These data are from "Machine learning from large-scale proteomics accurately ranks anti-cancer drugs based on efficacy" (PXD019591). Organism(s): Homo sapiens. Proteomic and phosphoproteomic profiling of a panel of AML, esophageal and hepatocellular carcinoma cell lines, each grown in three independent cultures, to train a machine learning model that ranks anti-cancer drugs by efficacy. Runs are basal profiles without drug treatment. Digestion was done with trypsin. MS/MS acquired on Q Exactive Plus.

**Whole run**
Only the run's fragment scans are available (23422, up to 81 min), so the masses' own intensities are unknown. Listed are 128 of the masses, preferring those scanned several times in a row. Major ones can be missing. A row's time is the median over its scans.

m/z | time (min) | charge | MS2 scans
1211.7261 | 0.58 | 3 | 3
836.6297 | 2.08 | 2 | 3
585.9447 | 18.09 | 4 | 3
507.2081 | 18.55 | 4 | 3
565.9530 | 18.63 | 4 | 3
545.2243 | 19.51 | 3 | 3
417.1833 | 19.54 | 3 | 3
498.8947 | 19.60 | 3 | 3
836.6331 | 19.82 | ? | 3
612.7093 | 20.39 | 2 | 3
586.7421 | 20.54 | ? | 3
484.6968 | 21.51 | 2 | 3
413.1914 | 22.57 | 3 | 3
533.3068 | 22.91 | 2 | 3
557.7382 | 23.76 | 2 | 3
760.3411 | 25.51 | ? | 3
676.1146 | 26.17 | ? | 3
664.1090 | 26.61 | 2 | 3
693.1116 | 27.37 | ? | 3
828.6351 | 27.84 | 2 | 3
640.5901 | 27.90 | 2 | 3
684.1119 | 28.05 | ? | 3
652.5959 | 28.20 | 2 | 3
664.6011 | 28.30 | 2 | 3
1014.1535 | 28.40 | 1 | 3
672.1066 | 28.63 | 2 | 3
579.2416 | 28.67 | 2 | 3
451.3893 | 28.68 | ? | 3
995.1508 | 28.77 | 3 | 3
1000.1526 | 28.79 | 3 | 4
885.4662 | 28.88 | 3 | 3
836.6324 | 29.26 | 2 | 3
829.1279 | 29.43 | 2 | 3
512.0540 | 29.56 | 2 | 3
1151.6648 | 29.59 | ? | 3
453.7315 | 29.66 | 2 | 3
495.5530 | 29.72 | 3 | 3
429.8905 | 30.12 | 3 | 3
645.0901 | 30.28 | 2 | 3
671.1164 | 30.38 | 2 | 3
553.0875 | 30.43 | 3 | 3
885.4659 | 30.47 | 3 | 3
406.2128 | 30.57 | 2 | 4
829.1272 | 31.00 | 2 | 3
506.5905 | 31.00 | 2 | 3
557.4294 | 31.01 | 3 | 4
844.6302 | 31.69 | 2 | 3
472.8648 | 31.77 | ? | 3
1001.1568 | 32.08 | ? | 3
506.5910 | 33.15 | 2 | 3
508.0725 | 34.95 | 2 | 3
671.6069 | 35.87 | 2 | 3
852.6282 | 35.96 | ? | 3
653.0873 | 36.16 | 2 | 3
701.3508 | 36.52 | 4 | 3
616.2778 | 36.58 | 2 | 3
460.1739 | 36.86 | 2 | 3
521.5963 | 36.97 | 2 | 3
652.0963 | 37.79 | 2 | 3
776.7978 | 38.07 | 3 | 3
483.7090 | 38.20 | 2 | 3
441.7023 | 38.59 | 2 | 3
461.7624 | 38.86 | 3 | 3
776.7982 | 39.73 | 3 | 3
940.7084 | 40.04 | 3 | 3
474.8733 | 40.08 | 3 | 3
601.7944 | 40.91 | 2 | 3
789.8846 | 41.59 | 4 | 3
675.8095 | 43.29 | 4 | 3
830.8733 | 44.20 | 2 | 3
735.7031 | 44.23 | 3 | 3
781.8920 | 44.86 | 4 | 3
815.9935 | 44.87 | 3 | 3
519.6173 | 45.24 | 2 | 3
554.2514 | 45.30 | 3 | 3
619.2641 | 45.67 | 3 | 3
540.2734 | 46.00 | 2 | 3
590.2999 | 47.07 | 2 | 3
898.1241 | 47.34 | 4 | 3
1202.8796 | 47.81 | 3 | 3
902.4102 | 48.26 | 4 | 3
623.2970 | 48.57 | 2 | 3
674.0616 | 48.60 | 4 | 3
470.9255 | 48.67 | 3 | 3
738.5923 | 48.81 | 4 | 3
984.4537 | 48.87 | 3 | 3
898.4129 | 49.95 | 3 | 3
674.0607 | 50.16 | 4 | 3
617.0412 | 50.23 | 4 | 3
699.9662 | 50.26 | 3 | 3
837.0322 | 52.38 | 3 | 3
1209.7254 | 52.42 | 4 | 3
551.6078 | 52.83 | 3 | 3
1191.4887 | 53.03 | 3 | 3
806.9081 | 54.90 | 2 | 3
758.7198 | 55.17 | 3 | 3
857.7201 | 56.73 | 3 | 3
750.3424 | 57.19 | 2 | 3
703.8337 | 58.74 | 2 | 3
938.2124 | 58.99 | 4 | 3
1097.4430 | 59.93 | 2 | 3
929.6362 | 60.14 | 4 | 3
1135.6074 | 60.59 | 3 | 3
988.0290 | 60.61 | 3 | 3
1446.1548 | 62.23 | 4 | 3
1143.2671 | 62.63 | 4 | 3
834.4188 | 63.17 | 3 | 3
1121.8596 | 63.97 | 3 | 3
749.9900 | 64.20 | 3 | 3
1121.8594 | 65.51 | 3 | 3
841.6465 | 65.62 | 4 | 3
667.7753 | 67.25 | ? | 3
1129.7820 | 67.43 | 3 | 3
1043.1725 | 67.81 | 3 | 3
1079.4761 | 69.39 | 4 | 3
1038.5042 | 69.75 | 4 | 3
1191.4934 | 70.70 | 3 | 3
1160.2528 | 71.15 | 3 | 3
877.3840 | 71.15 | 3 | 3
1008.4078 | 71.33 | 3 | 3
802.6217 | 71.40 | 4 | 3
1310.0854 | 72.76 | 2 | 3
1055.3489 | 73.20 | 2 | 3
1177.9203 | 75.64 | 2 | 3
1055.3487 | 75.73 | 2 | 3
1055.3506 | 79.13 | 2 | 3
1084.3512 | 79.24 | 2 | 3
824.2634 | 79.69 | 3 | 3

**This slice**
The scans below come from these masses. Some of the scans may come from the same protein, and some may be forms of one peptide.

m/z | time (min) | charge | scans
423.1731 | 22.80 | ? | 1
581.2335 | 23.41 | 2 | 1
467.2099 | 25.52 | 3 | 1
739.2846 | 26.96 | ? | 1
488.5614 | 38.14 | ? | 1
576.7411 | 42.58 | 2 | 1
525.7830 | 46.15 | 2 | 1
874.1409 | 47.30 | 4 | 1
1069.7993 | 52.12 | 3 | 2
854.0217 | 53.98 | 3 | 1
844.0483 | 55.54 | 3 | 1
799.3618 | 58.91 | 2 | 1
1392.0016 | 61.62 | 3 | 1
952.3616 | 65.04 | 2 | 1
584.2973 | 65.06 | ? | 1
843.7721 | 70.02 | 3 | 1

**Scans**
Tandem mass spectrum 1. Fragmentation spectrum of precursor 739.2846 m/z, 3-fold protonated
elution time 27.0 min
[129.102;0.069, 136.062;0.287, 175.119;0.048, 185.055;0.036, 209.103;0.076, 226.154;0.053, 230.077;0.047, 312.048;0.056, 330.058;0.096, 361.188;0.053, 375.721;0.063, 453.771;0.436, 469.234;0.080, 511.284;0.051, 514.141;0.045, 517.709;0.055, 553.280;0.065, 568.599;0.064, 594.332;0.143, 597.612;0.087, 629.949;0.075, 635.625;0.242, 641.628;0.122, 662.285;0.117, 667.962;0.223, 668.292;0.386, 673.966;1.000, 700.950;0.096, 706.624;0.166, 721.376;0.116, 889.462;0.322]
Suggested sequence: DNS[+79.9663]NS[+79.9663]DSEGEDRRPAGPPR
ID confidence: 30%
Close rivals: DNSNS[+79.9663]DS[+79.9663]EGEDRRPAGPPR 30%; DNS[+79.9663]NSDS[+79.9663]EGEDRRPAGPPR 25%
The doubt is over which residue is modified.
Identified fragments for the leading candidate: 175.119 -> y1, 230.077 -> b2, 375.721 -> y7²⁺, 453.771 -> y8²⁺, 511.284 -> y9²⁺, 594.332 -> y6, 706.624 -> precursor-H3PO4³⁺

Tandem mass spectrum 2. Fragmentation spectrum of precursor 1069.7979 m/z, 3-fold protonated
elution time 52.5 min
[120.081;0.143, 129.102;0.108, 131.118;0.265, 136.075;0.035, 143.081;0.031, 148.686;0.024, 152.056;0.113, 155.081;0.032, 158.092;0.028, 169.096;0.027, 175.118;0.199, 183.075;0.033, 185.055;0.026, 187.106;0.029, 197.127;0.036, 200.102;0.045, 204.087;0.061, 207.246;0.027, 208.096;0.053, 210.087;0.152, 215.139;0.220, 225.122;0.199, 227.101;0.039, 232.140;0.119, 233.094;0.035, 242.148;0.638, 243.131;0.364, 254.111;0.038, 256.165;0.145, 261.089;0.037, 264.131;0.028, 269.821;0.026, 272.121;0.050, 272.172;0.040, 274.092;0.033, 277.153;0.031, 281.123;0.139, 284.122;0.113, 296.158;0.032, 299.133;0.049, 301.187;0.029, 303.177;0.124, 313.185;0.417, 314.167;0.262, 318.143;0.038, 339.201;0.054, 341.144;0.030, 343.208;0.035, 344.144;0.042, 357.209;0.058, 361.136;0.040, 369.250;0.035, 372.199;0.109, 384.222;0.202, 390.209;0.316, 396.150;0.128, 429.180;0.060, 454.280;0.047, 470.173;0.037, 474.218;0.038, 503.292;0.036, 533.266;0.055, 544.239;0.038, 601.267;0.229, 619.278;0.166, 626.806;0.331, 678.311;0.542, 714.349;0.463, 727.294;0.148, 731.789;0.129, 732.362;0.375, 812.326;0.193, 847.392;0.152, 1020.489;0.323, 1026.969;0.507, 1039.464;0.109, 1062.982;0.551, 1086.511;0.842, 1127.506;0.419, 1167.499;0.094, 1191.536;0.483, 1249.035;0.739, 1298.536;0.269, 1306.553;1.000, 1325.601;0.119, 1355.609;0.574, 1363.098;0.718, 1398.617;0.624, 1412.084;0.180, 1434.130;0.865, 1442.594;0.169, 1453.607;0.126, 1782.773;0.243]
Suggested sequence: not identified

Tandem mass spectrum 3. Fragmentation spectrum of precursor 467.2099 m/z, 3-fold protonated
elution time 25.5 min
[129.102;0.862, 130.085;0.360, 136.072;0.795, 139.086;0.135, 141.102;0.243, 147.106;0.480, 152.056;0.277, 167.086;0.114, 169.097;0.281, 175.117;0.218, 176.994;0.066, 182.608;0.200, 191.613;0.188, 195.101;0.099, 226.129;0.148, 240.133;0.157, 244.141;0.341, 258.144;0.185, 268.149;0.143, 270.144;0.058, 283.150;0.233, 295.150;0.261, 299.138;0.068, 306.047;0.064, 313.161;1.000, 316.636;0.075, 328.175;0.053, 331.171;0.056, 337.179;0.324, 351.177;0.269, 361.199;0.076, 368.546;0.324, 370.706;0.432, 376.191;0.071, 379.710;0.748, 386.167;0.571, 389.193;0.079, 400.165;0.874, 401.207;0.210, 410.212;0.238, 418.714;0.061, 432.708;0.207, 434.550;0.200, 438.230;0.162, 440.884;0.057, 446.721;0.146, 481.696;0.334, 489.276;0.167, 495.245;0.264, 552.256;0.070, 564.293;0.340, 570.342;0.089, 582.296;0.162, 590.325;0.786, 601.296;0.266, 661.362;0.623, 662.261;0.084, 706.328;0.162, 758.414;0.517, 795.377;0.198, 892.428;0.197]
Suggested sequence: RSS[+79.9663]PPGHYYQK
ID confidence: 85%
Close rivals: RS[+79.9663]SPPGHYYQK 10%
The doubt is over which residue is modified.
Identified fragments for the leading candidate: 129.102 -> y1-H2O, 130.085 -> y1-NH3, 226.129 -> b2-H2O, 244.141 -> b2, 258.144 -> y2-NH3, 313.161 -> b3-H3PO4, 351.177 -> b7-H3PO4²⁺, 386.167 -> y9³⁺, 389.193 -> int(PPGH), 400.165 -> b7²⁺, 410.212 -> b4-H3PO4, 432.708 -> b8-H3PO4²⁺, 434.550 -> precursor-H3PO4³⁺, 438.230 -> y3, 446.721 -> y7²⁺, 481.696 -> b8²⁺, 495.245 -> y8²⁺, 552.256 -> int(PPGHY), 564.293 -> b6-H3PO4, 601.296 -> y4, 662.261 -> b6, 795.377 -> y6, 892.428 -> y7

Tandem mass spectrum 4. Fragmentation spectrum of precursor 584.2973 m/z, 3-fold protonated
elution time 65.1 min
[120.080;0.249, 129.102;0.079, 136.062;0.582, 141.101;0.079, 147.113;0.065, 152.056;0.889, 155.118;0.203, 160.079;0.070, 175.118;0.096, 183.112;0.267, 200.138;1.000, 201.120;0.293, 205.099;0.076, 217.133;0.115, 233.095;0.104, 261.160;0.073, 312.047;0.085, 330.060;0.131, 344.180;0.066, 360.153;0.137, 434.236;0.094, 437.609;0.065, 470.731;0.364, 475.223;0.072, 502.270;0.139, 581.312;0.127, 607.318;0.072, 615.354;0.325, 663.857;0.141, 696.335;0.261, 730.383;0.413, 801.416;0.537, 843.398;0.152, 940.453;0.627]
Suggested sequence: MTELFQSLADLNNVR
ID confidence: 99%
Identified fragments: 120.080 -> imm. F, 175.118 -> y1, 205.099 -> a2, 233.095 -> b2, 344.180 -> int(TEL), 475.223 -> b4, 502.270 -> y4, 615.354 -> y5, 730.383 -> y6, 801.416 -> y7

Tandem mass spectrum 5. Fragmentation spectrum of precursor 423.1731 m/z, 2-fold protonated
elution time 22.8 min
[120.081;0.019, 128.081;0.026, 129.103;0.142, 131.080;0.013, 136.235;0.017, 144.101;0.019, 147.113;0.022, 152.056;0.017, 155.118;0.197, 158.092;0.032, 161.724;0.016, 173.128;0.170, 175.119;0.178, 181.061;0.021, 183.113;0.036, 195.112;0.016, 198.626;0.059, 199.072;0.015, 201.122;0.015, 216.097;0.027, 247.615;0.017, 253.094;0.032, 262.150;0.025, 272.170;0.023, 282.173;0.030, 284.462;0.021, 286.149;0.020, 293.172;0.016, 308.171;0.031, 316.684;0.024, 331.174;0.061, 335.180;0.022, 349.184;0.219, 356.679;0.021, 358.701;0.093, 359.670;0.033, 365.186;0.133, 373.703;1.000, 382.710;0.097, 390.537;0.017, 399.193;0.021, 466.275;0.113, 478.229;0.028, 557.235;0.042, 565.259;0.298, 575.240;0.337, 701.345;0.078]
Suggested sequence: S[+79.9663]ISESSR
ID confidence: 98%
Identified fragments: 158.092 -> y1-NH3, 175.119 -> y1, 183.113 -> b2-H3PO4, 253.094 -> a2, 262.150 -> y2, 331.174 -> y3-H2O, 349.184 -> y3, 399.193 -> b4-H3PO4, 478.229 -> y4, 565.259 -> y5

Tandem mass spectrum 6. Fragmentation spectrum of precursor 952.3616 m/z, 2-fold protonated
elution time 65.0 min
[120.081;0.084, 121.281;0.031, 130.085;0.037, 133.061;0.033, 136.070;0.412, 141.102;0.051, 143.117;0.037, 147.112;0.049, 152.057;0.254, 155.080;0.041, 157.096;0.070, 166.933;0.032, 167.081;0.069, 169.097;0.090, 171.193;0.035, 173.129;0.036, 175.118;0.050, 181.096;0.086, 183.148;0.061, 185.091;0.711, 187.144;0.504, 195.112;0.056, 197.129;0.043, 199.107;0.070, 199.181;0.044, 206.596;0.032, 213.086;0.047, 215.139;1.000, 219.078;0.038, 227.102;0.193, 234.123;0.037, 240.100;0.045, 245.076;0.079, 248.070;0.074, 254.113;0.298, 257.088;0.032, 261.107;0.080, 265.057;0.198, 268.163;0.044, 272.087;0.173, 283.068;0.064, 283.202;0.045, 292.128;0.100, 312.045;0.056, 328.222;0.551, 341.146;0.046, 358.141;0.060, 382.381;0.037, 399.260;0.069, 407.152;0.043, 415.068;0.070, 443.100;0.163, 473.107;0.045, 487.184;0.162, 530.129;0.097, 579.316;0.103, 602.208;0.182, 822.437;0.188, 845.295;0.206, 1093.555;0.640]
Suggested sequence: TLLAPEMEDNEMSC[+57.0215]S[+79.9663]P
ID confidence: 90%
Identified fragments: 141.102 -> int(AP-CO), 169.097 -> int(AP), 185.091 -> y2-H3PO4, 187.144 -> a2, 197.129 -> b2-H2O, 199.107 -> int(PE-CO), 215.139 -> b2, 219.078 -> int(MS), 227.102 -> int(PE), 245.076 -> int(ED), 248.070 -> int(SC[+57.0215]), 265.057 -> y2-H2O, 283.068 -> y2, 328.222 -> b3, 358.141 -> int(PEM), 399.260 -> b4, 415.068 -> int(SC[+57.0215]S[+79.9663]), 443.100 -> y3, 487.184 -> int(PEME), 530.129 -> y4, 602.208 -> int(PEMED)

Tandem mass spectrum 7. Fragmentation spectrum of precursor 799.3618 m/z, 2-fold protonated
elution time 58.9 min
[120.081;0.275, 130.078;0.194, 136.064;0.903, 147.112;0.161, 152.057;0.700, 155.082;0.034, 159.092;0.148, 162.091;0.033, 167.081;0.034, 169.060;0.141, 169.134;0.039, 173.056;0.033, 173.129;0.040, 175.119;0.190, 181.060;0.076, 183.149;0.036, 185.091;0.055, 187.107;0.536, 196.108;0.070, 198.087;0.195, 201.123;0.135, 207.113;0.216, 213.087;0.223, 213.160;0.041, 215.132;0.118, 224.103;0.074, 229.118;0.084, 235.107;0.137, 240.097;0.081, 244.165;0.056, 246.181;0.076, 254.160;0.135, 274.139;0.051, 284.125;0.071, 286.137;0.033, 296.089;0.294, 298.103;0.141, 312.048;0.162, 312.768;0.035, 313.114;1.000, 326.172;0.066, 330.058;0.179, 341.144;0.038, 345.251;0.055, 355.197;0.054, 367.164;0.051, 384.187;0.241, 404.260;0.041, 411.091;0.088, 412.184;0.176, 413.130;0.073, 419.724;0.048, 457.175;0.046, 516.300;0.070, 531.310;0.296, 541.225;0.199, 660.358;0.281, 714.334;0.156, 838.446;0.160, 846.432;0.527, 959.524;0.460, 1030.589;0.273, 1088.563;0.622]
Suggested sequence: S[+79.9663]QDVELWEGEVVK
ID confidence: 99%
Identified fragments: 147.112 -> y1, 159.092 -> imm. W, 198.087 -> b2-H3PO4, 246.181 -> y2, 286.137 -> int(GEV), 313.114 -> b3-H3PO4, 345.251 -> y3, 411.091 -> b3, 412.184 -> b4-H3PO4, 531.310 -> y5, 541.225 -> b5-H3PO4, 660.358 -> y6, 846.432 -> y7, 959.524 -> y8, 1088.563 -> y9

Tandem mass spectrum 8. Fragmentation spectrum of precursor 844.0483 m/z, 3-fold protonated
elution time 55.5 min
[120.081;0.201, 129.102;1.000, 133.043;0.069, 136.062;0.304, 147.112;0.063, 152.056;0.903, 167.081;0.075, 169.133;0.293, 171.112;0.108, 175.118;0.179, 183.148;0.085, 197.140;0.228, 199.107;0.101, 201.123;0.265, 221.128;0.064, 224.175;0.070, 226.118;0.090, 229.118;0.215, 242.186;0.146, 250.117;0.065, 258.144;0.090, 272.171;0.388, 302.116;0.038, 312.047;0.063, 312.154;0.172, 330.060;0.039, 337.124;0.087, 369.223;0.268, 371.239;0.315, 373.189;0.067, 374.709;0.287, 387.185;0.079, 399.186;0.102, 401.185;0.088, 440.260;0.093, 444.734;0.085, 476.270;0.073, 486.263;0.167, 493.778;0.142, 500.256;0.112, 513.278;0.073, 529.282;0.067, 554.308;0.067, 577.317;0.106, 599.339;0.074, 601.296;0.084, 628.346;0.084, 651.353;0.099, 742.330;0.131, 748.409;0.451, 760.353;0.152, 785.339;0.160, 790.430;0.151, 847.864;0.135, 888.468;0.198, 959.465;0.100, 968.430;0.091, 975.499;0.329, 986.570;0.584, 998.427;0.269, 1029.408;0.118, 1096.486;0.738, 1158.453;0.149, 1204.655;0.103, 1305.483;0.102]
Suggested sequence: TPPDTTFPEPTC[+57.0215]LSAS[+79.9663]PPNAPPR
ID confidence: 85%
Close rivals: TPPDTTFPEPTC[+57.0215]LS[+79.9663]ASPPNAPPR 10%
The doubt is over which residue is modified.
Identified fragments for the leading candidate: 120.081 -> imm. F, 133.043 -> imm. C(cam), 171.112 -> a2, 175.118 -> y1, 199.107 -> b2, 272.171 -> y2, 369.223 -> y3, 374.709 -> y7²⁺, 440.260 -> y4, 444.734 -> y9-H3PO4²⁺, 554.308 -> y5, 651.353 -> y6, 748.409 -> y7, 760.353 -> b7, 888.468 -> y9-H3PO4, 968.430 -> b9-H2O, 975.499 -> y10-H3PO4

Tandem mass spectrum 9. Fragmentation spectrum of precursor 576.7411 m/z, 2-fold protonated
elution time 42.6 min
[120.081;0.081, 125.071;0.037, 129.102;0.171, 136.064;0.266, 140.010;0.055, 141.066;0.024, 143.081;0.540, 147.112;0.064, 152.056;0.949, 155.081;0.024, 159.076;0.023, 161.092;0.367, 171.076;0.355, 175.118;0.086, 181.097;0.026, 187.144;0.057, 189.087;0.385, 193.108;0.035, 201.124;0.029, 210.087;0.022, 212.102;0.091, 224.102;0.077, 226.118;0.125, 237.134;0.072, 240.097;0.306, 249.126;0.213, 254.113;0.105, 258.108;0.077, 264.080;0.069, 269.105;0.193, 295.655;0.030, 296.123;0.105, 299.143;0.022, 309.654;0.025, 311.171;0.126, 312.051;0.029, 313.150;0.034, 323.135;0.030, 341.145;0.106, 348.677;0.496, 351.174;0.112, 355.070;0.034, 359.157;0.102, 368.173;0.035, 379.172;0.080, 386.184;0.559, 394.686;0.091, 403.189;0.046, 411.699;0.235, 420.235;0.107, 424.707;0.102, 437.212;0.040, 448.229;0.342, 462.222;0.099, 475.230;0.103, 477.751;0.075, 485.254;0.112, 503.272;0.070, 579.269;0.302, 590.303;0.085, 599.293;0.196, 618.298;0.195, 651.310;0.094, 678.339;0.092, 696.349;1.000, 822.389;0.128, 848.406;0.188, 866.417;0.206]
Suggested sequence: STS[+79.9663]TPNVHMV
ID confidence: 65%
Close rivals: STST[+79.9663]PNVHMV 30%
The doubt is over which residue is modified.
Identified fragments for the leading candidate: 161.092 -> a2, 171.076 -> b2-H2O, 189.087 -> b2, 249.126 -> y2, 258.108 -> b3-H3PO4, 311.171 -> int(PNV), 313.150 -> int(TPN), 348.677 -> y6²⁺, 351.174 -> int(NVH), 359.157 -> b4-H3PO4, 368.173 -> y3-H2O, 386.184 -> y3, 448.229 -> int(PNVH), 485.254 -> y4, 579.269 -> int(PNVHM), 599.293 -> y5, 696.349 -> y6, 866.417 -> y8-H3PO4

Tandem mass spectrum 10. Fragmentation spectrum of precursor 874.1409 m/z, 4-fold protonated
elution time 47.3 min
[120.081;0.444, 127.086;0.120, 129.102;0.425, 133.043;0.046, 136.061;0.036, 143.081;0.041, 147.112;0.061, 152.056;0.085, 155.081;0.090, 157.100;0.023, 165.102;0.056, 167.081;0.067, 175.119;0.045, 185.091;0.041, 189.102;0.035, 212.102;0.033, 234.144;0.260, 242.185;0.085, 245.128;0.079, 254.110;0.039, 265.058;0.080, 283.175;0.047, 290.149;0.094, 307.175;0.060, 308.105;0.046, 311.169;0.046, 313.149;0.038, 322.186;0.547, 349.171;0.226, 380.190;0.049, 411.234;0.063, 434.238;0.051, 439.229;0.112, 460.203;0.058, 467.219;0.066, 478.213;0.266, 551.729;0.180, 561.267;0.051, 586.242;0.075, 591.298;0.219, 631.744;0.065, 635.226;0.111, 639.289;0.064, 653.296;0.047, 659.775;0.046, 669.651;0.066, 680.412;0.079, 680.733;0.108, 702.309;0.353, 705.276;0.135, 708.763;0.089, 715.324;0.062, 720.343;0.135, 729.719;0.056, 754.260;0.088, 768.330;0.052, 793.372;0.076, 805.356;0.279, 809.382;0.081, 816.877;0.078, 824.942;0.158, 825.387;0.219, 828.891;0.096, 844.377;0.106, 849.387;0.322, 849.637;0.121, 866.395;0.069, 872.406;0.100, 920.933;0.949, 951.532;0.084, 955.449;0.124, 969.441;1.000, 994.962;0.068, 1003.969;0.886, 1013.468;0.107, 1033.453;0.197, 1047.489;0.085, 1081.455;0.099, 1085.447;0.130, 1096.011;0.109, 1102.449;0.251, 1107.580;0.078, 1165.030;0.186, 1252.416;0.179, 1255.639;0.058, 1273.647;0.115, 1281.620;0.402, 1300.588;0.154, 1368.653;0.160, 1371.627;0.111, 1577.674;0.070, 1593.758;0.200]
Suggested sequence: LKPGGVGAPSSSS[+79.9663]PSPS[+79.9663]PSARPGPPPSEEAMDFR
ID confidence: 55%
Close rivals: LKPGGVGAPSSS[+79.9663]SPSPS[+79.9663]PSARPGPPPSEEAMDFR 20%; LKPGGVGAPS[+79.9663]SSSPSPS[+79.9663]PSARPGPPPSEEAMDFR 15%; LKPGGVGAPSS[+79.9663]SSPSPS[+79.9663]PSARPGPPPSEEAMDFR 10%
The doubt is over which residue is modified.
Identified fragments for the leading candidate: 120.081 -> imm. F, 175.119 -> y1, 212.102 -> int(PGG), 242.185 -> b2, 283.175 -> int(KPG), 311.169 -> int(PGGV), 313.149 -> int(GAPS), 322.186 -> y2, 439.229 -> int(PGGVGA), 639.289 -> y5, 680.412 -> b8, 702.309 -> y19³⁺, 715.324 -> y13²⁺, 768.330 -> y6, 793.372 -> y14²⁺, 828.891 -> y15²⁺, 866.395 -> b27³⁺, 872.406 -> y16²⁺, 920.933 -> y17²⁺, 951.532 -> b11, 955.449 -> y18-H3PO4²⁺, 1003.969 -> y19-H3PO4²⁺, 1047.489 -> y20-H3PO4²⁺, 1081.455 -> y9, 1096.011 -> y21-H3PO4²⁺, 1107.580 -> b13-H3PO4, 1371.627 -> b15-H2O, 1577.674 -> b32-H2O²⁺

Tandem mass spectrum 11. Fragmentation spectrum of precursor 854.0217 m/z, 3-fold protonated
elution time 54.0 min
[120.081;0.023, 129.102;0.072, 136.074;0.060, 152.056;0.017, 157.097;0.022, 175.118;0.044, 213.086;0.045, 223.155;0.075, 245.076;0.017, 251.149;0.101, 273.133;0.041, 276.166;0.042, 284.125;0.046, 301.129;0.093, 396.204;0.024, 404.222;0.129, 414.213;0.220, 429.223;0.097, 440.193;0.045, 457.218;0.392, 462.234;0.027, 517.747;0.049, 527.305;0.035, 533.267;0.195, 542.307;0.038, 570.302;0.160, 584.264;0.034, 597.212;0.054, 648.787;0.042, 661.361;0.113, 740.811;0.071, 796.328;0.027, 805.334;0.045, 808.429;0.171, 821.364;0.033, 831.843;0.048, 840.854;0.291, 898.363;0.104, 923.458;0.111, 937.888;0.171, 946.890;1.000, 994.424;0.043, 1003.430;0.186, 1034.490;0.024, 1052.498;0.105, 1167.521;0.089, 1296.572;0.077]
Suggested sequence: no peptide assigned

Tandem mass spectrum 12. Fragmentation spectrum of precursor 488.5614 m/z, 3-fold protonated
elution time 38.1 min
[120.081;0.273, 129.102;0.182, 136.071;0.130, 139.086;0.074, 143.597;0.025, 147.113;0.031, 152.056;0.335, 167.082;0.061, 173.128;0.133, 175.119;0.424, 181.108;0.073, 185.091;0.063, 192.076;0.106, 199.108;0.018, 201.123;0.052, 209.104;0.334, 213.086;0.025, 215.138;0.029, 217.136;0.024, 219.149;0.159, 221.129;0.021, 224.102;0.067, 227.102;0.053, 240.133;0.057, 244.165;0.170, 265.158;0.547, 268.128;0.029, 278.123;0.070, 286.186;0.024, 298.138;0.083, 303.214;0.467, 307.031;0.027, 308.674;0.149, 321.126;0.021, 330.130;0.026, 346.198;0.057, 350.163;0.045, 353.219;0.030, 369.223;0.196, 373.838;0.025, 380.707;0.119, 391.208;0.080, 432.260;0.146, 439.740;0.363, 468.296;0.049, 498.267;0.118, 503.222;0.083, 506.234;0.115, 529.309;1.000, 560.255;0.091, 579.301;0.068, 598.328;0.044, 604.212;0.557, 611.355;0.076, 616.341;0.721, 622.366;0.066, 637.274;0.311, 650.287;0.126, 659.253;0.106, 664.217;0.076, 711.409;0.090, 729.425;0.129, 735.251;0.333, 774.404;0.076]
Suggested sequence: AHS[+79.9663]LDMLSPEKR
ID confidence: 99%
Identified fragments: 143.597 -> y2-NH3²⁺, 167.082 -> int(SP-H2O), 173.128 -> int(LS-CO), 175.119 -> y1, 181.108 -> a2, 185.091 -> int(SP), 199.108 -> int(PE-CO), 201.123 -> int(LS), 209.104 -> b2, 227.102 -> int(PE), 265.158 -> y4²⁺, 278.123 -> b3-H3PO4, 286.186 -> y2-NH3, 303.214 -> y2, 308.674 -> y5²⁺, 391.208 -> b4-H3PO4, 432.260 -> y3, 506.234 -> b5-H3PO4, 529.309 -> y4, 579.301 -> y10-H3PO4²⁺, 598.328 -> y5-H2O, 604.212 -> b5, 616.341 -> y5, 637.274 -> b6-H3PO4, 711.409 -> y6-H2O, 729.425 -> y6, 735.251 -> b6

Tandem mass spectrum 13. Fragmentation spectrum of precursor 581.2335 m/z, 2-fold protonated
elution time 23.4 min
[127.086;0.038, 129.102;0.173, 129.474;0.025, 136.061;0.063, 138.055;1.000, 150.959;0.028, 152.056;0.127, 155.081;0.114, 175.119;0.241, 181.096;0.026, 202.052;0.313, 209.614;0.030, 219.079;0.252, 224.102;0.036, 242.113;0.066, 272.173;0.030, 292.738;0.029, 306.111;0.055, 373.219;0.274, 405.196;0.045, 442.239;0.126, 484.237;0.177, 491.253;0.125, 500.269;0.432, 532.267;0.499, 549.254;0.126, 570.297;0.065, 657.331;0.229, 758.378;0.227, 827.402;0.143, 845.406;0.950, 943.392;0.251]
Suggested sequence: AM[+15.9949]STSQS[+79.9663]PTR
ID confidence: 98%
Identified fragments: 155.081 -> b2-CH4SO, 175.119 -> y1, 219.079 -> b2, 242.113 -> b3-CH4SO, 306.111 -> b3, 373.219 -> y3, 442.239 -> y4-H3PO4, 570.297 -> y5-H3PO4, 657.331 -> y6-H3PO4, 758.378 -> y7-H3PO4, 845.406 -> y8-H3PO4, 943.392 -> y8

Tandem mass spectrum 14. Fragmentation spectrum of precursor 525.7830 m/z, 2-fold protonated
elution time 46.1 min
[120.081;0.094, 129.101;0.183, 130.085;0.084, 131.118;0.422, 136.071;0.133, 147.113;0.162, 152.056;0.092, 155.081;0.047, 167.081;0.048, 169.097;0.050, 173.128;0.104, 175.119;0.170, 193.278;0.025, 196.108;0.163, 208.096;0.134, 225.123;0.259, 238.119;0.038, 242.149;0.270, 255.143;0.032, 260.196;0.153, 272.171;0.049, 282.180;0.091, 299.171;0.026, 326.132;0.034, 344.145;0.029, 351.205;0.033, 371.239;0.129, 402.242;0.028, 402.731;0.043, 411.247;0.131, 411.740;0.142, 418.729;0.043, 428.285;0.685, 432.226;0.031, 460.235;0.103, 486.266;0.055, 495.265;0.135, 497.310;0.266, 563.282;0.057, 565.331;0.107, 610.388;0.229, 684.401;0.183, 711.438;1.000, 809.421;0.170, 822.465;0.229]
Suggested sequence: LQTLS[+79.9663]PALK
ID confidence: 98%
Identified fragments: 129.101 -> y1-H2O, 130.085 -> y1-NH3, 147.113 -> y1, 169.097 -> int(PA), 225.123 -> b2-NH3, 242.149 -> b2, 260.196 -> y2, 282.180 -> int(PAL), 428.285 -> y4, 460.235 -> y8-H2O²⁺, 497.310 -> y5-H3PO4, 610.388 -> y6-H3PO4, 711.438 -> y7-H3PO4, 809.421 -> y7

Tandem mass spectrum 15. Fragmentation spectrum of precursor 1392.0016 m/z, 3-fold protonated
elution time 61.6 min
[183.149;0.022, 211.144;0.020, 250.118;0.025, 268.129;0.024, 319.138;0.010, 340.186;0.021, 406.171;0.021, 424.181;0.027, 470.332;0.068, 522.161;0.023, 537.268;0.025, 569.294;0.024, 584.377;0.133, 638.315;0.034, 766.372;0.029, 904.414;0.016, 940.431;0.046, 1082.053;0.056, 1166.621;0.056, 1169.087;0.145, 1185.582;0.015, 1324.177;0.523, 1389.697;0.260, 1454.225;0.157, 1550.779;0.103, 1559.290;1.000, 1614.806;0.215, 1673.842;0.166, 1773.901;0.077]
Suggested sequence: SSS[+79.9663]PTSSLTQPIEMPTLSSSPTEERPTVGPGQQDNPLLK
ID confidence: 25%
Close rivals: SS[+79.9663]SPTSSLTQPIEMPTLSSSPTEERPTVGPGQQDNPLLK 5%; SSSPTSSLTQPIEMPT[+79.9663]LSSSPTEERPTVGPGQQDNPLLK 5%; S[+79.9663]SSPTSSLTQPIEMPTLSSSPTEERPTVGPGQQDNPLLK 5%; anything else 60%
The doubt is over which residue is modified.
Identified fragments for the leading candidate: 340.186 -> int(PIE), 470.332 -> y4, 522.161 -> b5-H2O, 584.377 -> y5, 1082.053 -> y20²⁺, 1166.621 -> y11, 1169.087 -> y22²⁺, 1550.779 -> y29-H2O²⁺, 1614.806 -> y30-H2O²⁺

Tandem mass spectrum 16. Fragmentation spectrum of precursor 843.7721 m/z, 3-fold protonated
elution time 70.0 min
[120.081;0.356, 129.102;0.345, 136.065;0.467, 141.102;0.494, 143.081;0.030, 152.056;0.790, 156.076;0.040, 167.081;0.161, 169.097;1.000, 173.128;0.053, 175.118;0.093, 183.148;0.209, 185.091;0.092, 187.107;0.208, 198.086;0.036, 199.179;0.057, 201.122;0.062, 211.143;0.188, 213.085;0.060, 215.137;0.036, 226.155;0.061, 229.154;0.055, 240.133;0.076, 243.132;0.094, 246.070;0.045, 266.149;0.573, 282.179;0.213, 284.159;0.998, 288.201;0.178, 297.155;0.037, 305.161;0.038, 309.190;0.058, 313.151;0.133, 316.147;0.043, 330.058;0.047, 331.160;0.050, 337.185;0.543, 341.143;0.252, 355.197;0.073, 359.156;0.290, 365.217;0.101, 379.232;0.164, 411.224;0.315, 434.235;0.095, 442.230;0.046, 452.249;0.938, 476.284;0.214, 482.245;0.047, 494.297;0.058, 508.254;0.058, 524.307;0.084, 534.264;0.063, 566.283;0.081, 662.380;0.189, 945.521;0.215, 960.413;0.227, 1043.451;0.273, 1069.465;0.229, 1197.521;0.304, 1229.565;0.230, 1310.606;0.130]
Suggested sequence: KPS[+79.9663]PAQAAETPALELPLPSVPAPAP
ID confidence: 85%
Close rivals: anything else 15%
Identified fragments: 169.097 -> y2-H2O, 187.107 -> y2, 226.155 -> b2, 240.133 -> int(APA), 266.149 -> y3-H2O, 282.179 -> int(PAL), 284.159 -> y3, 297.155 -> int(PAQ), 337.185 -> y4-H2O, 355.197 -> y4, 365.217 -> int(VPAP), 411.224 -> int(PALE), 452.249 -> y5, 482.245 -> b10-H3PO4²⁺, 494.297 -> int(PLPSV), 524.307 -> int(PALEL), 566.283 -> b12-H3PO4²⁺, 960.413 -> b9, 1043.451 -> b10-H2O, 1229.565 -> b12

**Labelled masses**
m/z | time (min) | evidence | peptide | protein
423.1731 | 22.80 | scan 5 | S[+79.9663]ISESSR | UTRN (or a close relative)
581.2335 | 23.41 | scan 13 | AM[+15.9949]STSQS[+79.9663]PTR | ZKSCAN8
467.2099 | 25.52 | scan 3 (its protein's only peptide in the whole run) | RSS[+79.9663]PPGHYYQK (site uncertain) | OCIAD1 (rests on one peptide)
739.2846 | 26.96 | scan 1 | DNS[+79.9663]NS[+79.9663]DSEGEDRRPAGPPR (site uncertain) | NFATC2IP
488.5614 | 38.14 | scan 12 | AHS[+79.9663]LDMLSPEKR | KCNK10
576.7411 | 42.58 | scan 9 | STS[+79.9663]TPNVHMV (site uncertain) | RAF1 (or a close relative)
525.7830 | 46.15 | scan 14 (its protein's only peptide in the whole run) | LQTLS[+79.9663]PALK | ORC1 (rests on one peptide)
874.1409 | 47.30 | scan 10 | LKPGGVGAPSSSS[+79.9663]PSPS[+79.9663]PSARPGPPPSEEAMDFR (site uncertain) | SYMPK
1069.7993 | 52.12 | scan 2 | unknown | -
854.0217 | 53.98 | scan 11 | unknown | -
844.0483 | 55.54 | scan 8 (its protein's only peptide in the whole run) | TPPDTTFPEPTC[+57.0215]LSAS[+79.9663]PPNAPPR (site uncertain) | ARHGAP10 (rests on one peptide)
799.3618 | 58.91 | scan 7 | S[+79.9663]QDVELWEGEVVK | LIMA1
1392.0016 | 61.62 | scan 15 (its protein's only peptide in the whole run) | SSS[+79.9663]PTSSLTQPIEMPTLSSSPTEERPTVGPGQQDNPLLK (only a guess) | KDM3B, if the peptide is right (rests on one peptide)
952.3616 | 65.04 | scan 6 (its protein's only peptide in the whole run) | TLLAPEMEDNEMSC[+57.0215]S[+79.9663]P | FTSJ1 (rests on one peptide)
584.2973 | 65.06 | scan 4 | MTELFQSLADLNNVR | UTRN
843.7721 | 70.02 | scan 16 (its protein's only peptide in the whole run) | KPS[+79.9663]PAQAAETPALELPLPSVPAPAP | NELFB (rests on one peptide)

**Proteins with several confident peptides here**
- Scans 4 and 5: 2 peptides of Utrophin (UTRN, P46939). These scans cover residues 825-831 and 2845-2859 of its 3433 residues. 1 of the peptides could also come from a close relative.